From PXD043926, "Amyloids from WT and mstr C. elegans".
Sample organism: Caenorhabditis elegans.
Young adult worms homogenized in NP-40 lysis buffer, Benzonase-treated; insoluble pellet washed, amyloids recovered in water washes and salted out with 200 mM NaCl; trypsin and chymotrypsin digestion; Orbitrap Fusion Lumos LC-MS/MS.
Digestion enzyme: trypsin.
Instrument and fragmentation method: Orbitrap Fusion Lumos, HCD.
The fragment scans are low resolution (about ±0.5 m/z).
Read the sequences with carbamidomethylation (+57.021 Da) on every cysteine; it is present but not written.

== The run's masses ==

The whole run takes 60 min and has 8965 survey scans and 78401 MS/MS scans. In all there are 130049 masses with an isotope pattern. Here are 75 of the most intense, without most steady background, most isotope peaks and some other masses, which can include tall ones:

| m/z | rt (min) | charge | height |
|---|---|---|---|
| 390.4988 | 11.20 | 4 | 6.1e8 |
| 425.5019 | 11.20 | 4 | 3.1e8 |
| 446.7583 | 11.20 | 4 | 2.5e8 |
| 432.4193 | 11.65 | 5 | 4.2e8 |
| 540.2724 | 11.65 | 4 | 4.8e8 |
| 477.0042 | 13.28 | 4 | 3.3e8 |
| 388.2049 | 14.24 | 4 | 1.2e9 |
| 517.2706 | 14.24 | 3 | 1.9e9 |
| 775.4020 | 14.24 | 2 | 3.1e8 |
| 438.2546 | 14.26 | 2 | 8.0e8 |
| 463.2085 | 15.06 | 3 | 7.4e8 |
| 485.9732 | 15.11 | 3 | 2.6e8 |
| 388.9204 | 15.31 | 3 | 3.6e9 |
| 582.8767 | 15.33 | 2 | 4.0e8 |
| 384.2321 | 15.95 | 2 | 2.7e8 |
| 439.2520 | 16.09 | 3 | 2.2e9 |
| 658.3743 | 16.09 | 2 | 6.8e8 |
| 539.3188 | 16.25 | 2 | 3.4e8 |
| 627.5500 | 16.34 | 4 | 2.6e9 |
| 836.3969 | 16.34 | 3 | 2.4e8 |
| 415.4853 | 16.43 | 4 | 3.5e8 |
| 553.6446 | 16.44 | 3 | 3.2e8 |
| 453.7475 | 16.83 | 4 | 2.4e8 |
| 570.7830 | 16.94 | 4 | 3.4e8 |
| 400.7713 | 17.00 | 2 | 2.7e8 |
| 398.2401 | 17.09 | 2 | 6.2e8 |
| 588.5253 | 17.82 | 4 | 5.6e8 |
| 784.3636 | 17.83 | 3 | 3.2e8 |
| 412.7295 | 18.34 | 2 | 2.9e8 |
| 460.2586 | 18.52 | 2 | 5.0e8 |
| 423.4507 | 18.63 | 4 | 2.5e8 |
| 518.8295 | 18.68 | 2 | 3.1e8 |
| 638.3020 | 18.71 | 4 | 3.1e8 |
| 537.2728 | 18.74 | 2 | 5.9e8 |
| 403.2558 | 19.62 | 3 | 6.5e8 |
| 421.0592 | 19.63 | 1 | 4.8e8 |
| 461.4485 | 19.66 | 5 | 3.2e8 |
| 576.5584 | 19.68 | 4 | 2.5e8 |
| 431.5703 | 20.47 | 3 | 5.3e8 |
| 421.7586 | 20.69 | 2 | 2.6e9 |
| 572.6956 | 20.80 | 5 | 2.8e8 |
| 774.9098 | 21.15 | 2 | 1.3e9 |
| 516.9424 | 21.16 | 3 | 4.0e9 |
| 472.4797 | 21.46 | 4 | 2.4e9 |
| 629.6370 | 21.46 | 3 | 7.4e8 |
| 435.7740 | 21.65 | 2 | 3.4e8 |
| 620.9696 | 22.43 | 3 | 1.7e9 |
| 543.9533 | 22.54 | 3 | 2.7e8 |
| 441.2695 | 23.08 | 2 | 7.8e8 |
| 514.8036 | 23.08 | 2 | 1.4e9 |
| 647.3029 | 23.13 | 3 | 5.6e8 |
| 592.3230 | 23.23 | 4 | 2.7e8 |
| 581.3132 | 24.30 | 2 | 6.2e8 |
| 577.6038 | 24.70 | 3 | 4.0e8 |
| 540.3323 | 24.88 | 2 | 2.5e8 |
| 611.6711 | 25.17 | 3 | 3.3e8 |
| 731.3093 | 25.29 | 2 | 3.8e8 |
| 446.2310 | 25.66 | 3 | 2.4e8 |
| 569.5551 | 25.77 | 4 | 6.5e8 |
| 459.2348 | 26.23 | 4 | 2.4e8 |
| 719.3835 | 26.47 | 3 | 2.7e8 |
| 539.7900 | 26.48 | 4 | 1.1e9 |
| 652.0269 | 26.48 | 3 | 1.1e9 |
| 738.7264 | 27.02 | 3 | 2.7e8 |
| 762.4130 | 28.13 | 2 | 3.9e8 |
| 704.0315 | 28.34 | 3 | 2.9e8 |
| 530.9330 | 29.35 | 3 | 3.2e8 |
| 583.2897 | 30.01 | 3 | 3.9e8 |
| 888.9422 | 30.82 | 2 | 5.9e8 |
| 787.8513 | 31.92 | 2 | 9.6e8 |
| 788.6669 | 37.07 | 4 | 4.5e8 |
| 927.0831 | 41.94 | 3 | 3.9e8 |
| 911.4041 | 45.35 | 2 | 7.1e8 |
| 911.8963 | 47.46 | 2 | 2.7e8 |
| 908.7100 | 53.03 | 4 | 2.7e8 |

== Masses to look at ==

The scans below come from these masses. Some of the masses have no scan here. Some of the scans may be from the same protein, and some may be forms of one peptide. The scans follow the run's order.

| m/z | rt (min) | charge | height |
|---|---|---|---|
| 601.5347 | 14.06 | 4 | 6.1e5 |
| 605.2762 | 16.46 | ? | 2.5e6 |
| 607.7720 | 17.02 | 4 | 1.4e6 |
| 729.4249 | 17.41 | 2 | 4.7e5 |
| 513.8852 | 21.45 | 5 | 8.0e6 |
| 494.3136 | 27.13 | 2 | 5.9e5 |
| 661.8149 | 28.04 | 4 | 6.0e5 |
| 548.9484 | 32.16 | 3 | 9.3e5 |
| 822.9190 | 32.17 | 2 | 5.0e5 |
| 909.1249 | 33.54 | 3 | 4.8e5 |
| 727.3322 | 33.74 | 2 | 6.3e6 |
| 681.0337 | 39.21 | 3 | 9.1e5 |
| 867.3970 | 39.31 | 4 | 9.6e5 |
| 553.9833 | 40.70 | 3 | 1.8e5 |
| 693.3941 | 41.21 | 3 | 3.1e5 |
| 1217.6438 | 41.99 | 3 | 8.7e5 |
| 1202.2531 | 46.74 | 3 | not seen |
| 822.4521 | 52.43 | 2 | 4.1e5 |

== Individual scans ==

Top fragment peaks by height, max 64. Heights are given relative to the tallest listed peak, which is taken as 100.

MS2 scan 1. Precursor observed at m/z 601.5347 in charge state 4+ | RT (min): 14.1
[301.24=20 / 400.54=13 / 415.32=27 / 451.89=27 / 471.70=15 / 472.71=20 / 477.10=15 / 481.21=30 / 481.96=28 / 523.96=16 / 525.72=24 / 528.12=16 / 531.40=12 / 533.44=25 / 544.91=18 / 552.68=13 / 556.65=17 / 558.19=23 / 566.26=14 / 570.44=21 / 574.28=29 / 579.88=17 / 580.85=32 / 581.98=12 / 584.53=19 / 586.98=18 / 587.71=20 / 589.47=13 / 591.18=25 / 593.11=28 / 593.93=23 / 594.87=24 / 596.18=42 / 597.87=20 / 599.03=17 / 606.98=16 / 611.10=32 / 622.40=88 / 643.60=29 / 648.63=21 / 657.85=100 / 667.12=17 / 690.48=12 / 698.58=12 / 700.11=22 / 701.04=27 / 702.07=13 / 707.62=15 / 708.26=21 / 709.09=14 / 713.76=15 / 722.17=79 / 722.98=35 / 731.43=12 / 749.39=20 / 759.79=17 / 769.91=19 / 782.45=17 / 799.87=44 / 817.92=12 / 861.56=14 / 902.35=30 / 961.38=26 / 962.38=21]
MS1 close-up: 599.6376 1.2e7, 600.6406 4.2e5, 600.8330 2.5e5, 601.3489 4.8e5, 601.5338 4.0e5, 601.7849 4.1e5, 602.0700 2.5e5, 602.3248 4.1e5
Call: unidentified

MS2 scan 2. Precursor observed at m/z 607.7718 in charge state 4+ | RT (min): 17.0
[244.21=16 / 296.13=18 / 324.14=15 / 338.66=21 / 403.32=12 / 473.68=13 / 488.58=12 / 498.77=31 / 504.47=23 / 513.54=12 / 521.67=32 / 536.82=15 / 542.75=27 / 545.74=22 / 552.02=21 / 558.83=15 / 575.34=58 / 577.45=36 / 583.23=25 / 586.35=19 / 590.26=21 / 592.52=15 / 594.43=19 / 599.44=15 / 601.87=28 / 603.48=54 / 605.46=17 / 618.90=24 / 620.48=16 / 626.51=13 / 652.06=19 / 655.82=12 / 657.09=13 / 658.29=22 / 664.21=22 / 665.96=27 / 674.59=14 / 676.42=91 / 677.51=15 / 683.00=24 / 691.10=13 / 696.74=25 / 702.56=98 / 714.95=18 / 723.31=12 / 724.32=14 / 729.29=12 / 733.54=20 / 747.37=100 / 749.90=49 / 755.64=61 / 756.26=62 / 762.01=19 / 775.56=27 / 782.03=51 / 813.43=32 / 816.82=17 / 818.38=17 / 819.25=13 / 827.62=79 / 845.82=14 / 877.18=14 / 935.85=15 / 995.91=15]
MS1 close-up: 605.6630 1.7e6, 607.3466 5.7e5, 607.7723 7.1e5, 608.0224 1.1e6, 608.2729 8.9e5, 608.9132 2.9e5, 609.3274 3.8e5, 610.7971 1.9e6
Call: YCDLEHRDFQECVTGDKQK
Chance of being right: 0.99
Annotated peaks: a2 = 296.13, b2 = 324.14, y3 = 403.32, b11+++ = 498.77, y5 = 575.34, parent-H2O++++ = 603.48, b9++ or b14+++ = 618.90, y6 = 676.42, y6 isotope = 677.51, b10++ = 683.00, y17+++ = 702.56, b11++ = 747.37, y7 = 775.56, b6 = 818.38, b12++ = 827.62, b13++ = 877.18, y16++ = 995.91

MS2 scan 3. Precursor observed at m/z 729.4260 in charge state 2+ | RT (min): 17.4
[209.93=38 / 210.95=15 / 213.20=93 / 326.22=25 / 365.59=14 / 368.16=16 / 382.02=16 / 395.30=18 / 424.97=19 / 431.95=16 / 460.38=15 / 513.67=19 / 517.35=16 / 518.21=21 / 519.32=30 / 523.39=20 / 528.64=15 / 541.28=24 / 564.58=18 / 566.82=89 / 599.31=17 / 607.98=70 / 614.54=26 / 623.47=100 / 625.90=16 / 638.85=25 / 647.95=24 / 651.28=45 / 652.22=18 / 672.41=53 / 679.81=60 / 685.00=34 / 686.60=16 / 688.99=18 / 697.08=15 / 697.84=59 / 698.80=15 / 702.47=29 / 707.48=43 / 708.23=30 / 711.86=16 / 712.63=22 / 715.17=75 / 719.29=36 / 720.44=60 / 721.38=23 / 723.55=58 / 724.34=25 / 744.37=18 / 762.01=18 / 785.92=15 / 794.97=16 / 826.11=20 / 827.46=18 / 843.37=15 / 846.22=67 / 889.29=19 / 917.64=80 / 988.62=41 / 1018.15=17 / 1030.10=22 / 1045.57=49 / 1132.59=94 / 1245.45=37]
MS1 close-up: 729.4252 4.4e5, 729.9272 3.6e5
Call: VLLSGAAGSGKGTIAR
Chance of being right: 0.99
Annotated peaks: b2 = 213.20, b3 = 326.22, b4-H2O = 395.30, y4 = 460.38, y5 = 517.35, b6-H2O = 523.39, b6 = 541.28, y13++ = 566.82, y14++ = 623.47, y15++ = 679.81, y7 = 702.47, parent-H2O++ = 720.44, y10 = 917.64, y11 = 988.62, y12 = 1045.57, y13 = 1132.59

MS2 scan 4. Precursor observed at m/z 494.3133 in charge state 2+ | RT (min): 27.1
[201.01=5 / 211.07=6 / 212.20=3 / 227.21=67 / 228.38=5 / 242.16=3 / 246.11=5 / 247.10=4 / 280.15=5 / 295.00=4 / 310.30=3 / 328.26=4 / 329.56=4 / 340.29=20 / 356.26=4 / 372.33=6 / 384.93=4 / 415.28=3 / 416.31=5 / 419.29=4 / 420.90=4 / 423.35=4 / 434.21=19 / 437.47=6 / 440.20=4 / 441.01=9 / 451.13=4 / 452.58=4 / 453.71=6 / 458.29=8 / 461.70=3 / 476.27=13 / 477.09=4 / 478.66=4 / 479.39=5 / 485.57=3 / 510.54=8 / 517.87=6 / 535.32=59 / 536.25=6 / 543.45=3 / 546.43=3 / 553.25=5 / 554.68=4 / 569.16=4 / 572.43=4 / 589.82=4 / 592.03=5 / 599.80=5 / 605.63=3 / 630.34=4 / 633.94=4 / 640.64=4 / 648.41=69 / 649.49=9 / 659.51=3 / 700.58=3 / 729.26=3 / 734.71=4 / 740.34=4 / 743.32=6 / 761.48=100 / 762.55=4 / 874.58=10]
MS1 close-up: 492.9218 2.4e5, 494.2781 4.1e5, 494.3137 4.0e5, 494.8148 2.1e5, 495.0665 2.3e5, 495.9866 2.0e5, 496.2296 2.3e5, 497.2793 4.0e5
Call: LLLLTSTAR
Chance of being right: 0.99
Annotated peaks: b2 = 227.21, y2 = 246.11, b3 = 340.29, y4-H2O = 416.31, y4 = 434.21, y5 = 535.32, y5 isotope = 536.25, y6 = 648.41, y6 isotope = 649.49, y7 = 761.48, y7 isotope = 762.55, y8 = 874.58

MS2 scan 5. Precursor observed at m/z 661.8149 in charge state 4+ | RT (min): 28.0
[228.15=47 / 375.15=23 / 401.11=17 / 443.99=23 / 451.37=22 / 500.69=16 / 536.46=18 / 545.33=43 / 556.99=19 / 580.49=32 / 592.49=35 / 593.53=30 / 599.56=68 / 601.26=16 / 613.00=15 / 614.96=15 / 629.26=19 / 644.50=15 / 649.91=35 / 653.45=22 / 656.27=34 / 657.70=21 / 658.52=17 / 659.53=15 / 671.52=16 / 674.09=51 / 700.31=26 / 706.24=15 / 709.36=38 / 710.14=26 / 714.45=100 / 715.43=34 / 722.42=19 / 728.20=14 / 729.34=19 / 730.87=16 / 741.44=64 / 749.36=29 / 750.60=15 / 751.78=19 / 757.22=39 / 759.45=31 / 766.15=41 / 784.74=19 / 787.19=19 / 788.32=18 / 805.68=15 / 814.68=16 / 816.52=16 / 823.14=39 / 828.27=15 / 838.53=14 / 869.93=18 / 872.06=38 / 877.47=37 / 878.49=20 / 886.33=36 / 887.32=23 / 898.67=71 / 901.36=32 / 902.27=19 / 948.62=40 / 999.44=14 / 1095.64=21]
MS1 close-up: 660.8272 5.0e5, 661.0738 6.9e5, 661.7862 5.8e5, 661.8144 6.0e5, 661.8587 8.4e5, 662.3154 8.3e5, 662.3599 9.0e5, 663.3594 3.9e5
Call: SAHSSDMANVNLAYALIHSNNMQR
Chance of being right: 0.90
Annotated peaks: y6++ = 375.15, y7++ = 443.99, b9++ = 451.37, b10++ or y8++ = 500.69, y9++ = 556.99, y10++ = 592.49, b13++ = 649.91, parent-H2O++++ = 657.70, y11++ = 674.09, y12++ = 709.36, b14-H2O++ = 722.42, y6 = 749.36, y13++ = 766.15, b8 = 787.19, y14++ = 823.14, y7 = 886.33, y7 isotope = 887.32, b9 = 901.36, b9 isotope = 902.27, b18++ = 948.62, y8 = 999.44, y9-NH3 = 1095.64

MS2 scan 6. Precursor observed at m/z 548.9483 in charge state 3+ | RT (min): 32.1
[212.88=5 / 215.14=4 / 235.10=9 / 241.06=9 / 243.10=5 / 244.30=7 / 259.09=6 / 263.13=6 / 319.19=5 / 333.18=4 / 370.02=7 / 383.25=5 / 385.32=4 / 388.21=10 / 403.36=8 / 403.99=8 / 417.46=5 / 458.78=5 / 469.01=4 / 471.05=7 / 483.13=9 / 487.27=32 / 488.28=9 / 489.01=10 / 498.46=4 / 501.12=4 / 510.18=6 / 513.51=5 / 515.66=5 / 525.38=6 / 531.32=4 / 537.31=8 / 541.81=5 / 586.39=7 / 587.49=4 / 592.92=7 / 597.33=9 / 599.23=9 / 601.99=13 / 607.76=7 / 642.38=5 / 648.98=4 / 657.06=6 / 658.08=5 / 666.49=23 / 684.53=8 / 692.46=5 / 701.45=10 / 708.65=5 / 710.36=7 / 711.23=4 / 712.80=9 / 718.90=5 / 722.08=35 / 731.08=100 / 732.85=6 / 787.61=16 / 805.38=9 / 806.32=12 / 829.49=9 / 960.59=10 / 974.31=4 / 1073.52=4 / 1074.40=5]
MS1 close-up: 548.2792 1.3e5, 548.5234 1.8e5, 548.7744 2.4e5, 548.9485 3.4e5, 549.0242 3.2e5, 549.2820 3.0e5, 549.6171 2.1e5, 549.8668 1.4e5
Call: ALEEEIMKDVPGWK
Chance of being right: 0.99
Annotated peaks: y2 = 333.18, y4 = 487.27, y4 isotope = 488.28, y9++ = 537.31, y5 = 586.39, y10++ = 601.99, b12++ = 657.06, y11++ = 666.49, y6-NH3 = 684.53, y6 = 701.45, y12-H2O++ = 722.08, y12++ = 731.08, y13++ = 787.61, y7 = 829.49, y8 = 960.59, y9 = 1073.52

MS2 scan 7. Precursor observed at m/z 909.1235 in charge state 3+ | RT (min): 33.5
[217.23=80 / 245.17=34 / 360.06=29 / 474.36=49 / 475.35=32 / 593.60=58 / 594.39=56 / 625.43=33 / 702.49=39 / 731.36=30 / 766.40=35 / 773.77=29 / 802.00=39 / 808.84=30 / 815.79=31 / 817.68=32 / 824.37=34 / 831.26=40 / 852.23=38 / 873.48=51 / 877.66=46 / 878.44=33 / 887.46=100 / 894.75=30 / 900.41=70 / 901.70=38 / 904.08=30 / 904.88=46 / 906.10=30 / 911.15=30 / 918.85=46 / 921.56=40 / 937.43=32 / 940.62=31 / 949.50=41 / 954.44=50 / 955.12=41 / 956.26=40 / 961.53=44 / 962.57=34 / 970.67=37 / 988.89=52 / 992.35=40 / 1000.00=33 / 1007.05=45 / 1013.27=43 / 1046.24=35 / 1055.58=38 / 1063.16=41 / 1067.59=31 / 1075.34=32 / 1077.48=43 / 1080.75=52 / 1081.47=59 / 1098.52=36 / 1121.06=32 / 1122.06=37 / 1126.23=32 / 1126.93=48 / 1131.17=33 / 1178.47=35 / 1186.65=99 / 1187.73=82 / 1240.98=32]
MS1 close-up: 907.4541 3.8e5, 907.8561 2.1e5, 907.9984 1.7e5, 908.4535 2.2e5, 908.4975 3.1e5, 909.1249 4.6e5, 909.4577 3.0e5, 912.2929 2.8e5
Call: MIDNPFVASYAVTEPGAGSDVAGVKTK as its M+1 isotope
Chance of being right: 0.90
Annotated peaks: a2 = 217.23, b2 = 245.17, b3 or b6++ = 360.06, b4 = 474.36, y7 = 702.49, y8 = 817.68, b18++ = 911.15, b19++ or y20++ = 954.44, y10 = 961.53, y10 isotope = 962.57, y22++ = 1077.48, y13 = 1186.65, y13 isotope = 1187.73, y25++ = 1240.98

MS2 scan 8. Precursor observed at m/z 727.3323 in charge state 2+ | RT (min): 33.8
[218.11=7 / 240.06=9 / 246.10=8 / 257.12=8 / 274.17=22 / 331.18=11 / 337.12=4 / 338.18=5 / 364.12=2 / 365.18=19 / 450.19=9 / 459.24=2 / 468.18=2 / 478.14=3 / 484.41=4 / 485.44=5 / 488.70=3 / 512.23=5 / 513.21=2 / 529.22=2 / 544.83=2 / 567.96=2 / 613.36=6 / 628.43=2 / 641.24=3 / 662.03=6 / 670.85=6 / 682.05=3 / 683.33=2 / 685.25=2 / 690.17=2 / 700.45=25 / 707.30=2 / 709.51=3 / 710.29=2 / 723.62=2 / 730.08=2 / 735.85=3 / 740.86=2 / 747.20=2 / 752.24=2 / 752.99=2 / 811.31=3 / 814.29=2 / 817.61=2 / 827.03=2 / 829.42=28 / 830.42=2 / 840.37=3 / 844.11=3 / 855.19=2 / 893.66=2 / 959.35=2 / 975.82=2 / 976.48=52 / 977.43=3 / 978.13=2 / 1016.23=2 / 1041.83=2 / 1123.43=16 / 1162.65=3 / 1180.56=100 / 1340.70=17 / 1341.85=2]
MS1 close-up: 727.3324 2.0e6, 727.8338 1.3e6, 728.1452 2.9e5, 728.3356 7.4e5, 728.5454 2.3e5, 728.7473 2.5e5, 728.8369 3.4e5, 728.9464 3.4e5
Call: ICGFFESQFYR
Chance of being right: 0.99
Annotated peaks: a2 = 246.10, b2-NH3 = 257.12, b2 = 274.17, b3 = 331.18, y2 = 338.18, a4 = 450.19, y3-NH3 = 468.18, b4 = 478.14, y7++ = 488.70, y4 = 613.36, y10++ = 670.85, y5 = 700.45, y6-H2O = 811.31, y6 = 829.42, y6 isotope = 830.42, y7 = 976.48, y7 isotope = 977.43, y8 = 1123.43, y9-H2O = 1162.65, y9 = 1180.56, y10 = 1340.70, y10 isotope = 1341.85

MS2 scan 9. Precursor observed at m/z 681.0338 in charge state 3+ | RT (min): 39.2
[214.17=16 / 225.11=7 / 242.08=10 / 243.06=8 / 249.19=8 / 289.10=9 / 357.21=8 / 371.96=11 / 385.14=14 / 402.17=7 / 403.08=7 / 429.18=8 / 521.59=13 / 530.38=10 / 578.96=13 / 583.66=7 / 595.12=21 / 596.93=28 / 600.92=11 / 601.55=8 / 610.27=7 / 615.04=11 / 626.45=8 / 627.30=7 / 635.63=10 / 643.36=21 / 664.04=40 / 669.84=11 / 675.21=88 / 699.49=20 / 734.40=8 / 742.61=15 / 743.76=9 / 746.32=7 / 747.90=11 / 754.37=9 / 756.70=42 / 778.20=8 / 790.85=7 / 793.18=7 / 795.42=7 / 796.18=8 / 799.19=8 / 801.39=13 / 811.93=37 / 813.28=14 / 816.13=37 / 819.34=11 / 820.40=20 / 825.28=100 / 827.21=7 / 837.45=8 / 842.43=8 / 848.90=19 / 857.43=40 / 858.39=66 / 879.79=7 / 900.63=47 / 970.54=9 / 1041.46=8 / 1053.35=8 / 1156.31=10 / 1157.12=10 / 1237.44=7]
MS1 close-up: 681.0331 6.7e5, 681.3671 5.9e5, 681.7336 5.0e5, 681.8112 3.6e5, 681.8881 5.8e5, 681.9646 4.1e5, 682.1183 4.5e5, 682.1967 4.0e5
Call: QLCQNAGLDALDVLNKLR
Chance of being right: 0.99
Annotated peaks: a2 = 214.17, b2-NH3 = 225.11, b2 = 242.08, y6++ = 371.96, b3-NH3 = 385.14, b3 = 402.17, y7++ = 429.18, y9++ = 521.59, y4 = 530.38, y10++ = 578.96, b11-H2O++ = 583.66, y16+++ = 600.92, y11++ = 635.63, y5 = 643.36, y12++ = 664.04, parent-H2O+++ = 675.21, y13++ = 699.49, y6 = 742.61, y6 isotope = 743.76, b7-H2O = 754.37, y14++ or b14++ = 756.70, b15++ = 813.28, y15++ = 820.40, y7 = 857.43, y16++ = 900.63, y8 = 970.54, y9 = 1041.46, b10-H2O = 1053.35

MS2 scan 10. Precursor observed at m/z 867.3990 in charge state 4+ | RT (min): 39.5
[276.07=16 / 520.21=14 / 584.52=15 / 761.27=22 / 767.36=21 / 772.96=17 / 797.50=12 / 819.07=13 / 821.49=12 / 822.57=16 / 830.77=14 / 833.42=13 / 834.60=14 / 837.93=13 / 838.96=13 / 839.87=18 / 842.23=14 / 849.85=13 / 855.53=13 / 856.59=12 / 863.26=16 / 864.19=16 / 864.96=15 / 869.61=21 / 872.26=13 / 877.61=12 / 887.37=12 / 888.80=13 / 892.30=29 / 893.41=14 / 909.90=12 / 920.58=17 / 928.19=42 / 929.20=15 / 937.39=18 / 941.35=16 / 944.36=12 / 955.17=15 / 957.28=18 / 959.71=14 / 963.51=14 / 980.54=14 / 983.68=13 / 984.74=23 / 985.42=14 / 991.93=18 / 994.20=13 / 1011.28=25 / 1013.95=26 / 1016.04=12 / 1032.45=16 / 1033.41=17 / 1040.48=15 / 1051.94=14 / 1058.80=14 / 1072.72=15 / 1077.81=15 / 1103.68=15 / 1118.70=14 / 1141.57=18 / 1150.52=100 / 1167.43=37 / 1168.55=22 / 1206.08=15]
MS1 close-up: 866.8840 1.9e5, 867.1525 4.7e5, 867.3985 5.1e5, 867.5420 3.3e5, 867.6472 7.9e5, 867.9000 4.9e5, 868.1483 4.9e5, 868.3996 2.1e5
Call: no peptide assigned

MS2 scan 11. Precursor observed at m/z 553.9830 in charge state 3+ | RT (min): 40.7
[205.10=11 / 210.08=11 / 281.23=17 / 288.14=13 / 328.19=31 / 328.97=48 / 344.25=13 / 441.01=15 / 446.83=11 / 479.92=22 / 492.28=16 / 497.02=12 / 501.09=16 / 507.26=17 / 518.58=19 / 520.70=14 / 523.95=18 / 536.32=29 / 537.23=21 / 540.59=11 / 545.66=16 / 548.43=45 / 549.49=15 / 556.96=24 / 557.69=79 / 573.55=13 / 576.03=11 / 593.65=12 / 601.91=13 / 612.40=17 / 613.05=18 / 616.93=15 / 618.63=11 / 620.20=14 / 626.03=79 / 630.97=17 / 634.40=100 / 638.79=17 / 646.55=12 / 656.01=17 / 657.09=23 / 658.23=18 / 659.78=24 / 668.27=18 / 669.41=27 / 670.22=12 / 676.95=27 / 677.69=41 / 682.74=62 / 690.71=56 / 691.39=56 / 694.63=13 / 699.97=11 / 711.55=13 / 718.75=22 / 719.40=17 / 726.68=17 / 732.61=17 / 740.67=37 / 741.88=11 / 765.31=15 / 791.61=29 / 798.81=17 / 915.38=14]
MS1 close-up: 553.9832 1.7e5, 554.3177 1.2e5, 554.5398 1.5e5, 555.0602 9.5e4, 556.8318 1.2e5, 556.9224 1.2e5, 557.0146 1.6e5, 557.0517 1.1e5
Call: no reliable match

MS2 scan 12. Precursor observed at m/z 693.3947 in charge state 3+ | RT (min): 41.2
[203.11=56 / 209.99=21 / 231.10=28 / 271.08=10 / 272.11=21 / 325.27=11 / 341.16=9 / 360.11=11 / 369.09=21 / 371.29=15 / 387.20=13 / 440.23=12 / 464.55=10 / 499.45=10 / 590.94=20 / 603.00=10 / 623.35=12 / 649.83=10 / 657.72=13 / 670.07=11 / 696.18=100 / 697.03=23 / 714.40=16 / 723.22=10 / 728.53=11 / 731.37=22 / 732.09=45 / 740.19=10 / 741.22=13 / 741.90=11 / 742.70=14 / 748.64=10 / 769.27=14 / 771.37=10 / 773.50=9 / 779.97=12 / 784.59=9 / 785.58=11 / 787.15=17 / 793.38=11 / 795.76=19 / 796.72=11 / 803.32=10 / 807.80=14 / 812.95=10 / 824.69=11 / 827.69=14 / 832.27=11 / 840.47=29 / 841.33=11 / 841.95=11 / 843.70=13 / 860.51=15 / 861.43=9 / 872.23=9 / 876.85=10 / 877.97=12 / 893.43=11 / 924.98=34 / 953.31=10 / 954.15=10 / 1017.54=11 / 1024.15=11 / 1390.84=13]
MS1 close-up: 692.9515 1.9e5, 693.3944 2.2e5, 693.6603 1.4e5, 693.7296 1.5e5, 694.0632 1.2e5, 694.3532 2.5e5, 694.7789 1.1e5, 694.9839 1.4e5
Call: MVEEQAPLNLIVELKVPR
Chance of being right: 0.99
Annotated peaks: a2 = 203.11, b2 = 231.10, y2 = 272.11, b3 = 360.11, y3 = 371.29, y12+++ = 464.55, y10++ = 590.94, y12++ = 696.18, y13++ = 731.37, y14++ = 795.76, y7 = 840.47, y7 isotope = 841.33, y15++ = 860.51, y16++ = 924.98, y12 = 1390.84

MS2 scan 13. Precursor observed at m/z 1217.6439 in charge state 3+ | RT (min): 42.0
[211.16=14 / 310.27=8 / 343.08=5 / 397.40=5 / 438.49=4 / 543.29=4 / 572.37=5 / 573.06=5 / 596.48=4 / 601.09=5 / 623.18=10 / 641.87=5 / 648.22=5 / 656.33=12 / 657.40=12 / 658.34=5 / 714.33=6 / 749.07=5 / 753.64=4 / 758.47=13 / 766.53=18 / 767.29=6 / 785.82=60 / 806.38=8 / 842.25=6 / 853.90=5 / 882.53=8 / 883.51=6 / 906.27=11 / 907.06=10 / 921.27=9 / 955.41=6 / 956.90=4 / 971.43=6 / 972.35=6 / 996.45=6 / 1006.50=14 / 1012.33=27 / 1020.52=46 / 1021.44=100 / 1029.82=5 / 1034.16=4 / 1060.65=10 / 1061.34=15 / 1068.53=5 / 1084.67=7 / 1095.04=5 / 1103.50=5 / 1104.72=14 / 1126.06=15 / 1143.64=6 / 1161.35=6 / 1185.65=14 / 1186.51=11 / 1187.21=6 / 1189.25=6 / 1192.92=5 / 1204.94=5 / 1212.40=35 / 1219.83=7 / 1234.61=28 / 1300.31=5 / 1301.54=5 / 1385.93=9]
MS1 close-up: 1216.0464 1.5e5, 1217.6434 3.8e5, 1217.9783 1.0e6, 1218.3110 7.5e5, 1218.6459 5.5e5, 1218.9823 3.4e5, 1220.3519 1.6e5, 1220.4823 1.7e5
Call: (ac)-ATGNRNPENFTSLSPIVKAPITDTLSVPLSQQGR
Chance of being right: 0.99
Annotated peaks: b10++ = 572.37, b11++ = 623.18, b6 = 656.33, b18+++ or b12-H2O++ = 657.40, b14++ = 766.53, y7 = 785.82, b8 = 882.53, b8 isotope = 883.51, y17++ = 906.27, b17++ = 921.27, y9 = 971.43, b9 = 996.45, y19++ = 1012.33, b19++ = 1020.52, y10 = 1084.67, b21++ = 1126.06, b10 = 1143.64, y11 = 1185.65, y11 isotope = 1186.51

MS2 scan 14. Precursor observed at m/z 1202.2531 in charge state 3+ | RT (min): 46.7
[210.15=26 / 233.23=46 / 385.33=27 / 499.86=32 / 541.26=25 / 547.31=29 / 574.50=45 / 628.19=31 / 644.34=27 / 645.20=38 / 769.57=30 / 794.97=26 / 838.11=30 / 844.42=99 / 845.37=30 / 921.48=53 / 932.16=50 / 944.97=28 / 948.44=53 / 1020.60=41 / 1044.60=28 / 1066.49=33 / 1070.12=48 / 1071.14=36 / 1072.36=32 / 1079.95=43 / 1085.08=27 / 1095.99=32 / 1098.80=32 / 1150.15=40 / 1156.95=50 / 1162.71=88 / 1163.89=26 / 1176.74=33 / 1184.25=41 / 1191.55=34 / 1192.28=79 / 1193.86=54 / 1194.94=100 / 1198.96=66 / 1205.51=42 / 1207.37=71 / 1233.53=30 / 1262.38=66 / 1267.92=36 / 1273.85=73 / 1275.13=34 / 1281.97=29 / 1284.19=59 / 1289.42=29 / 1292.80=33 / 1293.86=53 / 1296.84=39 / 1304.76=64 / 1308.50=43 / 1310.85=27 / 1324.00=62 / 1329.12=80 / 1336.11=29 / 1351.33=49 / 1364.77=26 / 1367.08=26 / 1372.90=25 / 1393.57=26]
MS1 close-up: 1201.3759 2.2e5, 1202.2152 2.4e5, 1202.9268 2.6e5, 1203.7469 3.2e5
Call: LFASDTANQAATNAVQIFGGAGFN(deam)TEYPAEKLMR
Chance of being right: 0.30
Other candidates: LFASDTANQAATN(deam)AVQIFGGAGFNTEYPAEKLMR - 0.30; another sequence or form - 0.40
Same sequence; the site is what is uncertain.
Annotated peaks for the first candidate: y3++ or b4++ = 210.15, a2 = 233.23, y4 = 547.31, y7 = 844.42, y7 isotope = 845.37, y17++ = 944.97, b9 = 948.44, b22-H2O++ = 1044.60, b12 = 1191.55, y24++ = 1293.86, y25++ = 1329.12, y26++ = 1393.57

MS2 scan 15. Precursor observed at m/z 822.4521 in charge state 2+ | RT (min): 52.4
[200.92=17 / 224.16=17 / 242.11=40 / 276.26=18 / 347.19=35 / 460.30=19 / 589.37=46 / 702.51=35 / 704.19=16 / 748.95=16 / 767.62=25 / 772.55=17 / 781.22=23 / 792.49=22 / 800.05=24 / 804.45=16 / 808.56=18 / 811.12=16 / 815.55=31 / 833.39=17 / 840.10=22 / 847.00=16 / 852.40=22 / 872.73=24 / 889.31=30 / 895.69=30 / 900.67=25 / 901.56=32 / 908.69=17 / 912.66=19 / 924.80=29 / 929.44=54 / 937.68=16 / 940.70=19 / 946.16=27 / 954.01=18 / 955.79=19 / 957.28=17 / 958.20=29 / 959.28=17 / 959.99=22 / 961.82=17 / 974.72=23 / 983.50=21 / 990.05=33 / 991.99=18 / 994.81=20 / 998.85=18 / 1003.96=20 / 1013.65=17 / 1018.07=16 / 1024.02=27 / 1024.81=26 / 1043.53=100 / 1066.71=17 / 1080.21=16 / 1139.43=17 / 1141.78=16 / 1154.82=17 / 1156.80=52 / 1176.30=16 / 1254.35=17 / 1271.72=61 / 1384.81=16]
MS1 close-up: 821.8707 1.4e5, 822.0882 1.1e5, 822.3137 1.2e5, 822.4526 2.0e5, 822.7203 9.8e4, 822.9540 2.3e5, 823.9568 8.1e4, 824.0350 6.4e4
Call: ASTLDLNNLLELATR
Chance of being right: 0.99
Annotated peaks: b3-H2O = 242.11, y2 = 276.26, y3 = 347.19, y4 = 460.30, y5 = 589.37, y6 = 702.51, y7 = 815.55, y8 = 929.44, y9 = 1043.53, y10 = 1156.80, y11 = 1271.72, y12 = 1384.81

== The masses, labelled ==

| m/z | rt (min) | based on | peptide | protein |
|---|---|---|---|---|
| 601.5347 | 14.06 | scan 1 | unassigned | - |
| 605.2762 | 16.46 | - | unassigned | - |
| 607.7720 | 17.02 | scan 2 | YCDLEHRDFQECVTGDKQK | nduf-5 |
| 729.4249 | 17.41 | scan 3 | VLLSGAAGSGKGTIAR | ZK673.2 |
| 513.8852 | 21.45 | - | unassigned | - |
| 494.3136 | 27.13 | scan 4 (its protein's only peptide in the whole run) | LLLLTSTAR | Lipid scramblase CLPTM1L (Q95QB1) (rests on one peptide) |
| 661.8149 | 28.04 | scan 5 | SAHSSDMANVNLAYALIHSNNMQR | mma-1 |
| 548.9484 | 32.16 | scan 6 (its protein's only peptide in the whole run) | ALEEEIMKDVPGWK | ndua-13 (rests on one peptide) |
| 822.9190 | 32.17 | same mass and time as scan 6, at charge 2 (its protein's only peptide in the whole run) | ALEEEIMKDVPGWK | ndua-13 (rests on one peptide) |
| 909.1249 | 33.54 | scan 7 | MIDNPFVASYAVTEPGAGSDVAGVKTK as its M+1 isotope | acdh-7 |
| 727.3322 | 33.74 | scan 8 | ICGFFESQFYR | nduf-5 |
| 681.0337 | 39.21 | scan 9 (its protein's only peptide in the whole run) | QLCQNAGLDALDVLNKLR | cct-7 (rests on one peptide) |
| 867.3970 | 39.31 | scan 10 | unassigned | - |
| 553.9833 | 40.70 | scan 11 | unassigned | - |
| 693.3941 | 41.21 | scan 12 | MVEEQAPLNLIVELKVPR | ZK673.2 |
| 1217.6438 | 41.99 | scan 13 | (ac)-ATGNRNPENFTSLSPIVKAPITDTLSVPLSQQGR | nduf-5 |
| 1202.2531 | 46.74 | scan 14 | LFASDTANQAATNAVQIFGGAGFN(deam)TEYPAEKLMR (only a guess) | acdh-7, if the peptide is right |
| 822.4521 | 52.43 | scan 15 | ASTLDLNNLLELATR | mma-1 |

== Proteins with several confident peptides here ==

- Scans 2, 8 and 13: 3 peptides of NADH dehydrogenase [ubiquinone] iron-sulfur protein 5 (nduf-5, Q9N3D9). These scans cover residues 2-46 and 59-77 of its 121 residues.
- Scans 3 and 12: 2 peptides of Probable adenylate kinase isoenzyme ZK673.2 (ZK673.2, Q09629). These scans cover residues 4-19 and 97-114 of its 222 residues.
- Scans 5 and 15: 2 peptides of Leucine-rich PPR motif-containing protein, mitochondrial (mma-1, Q17974). These scans cover residues 928-951 and 995-1009 of its 1058 residues.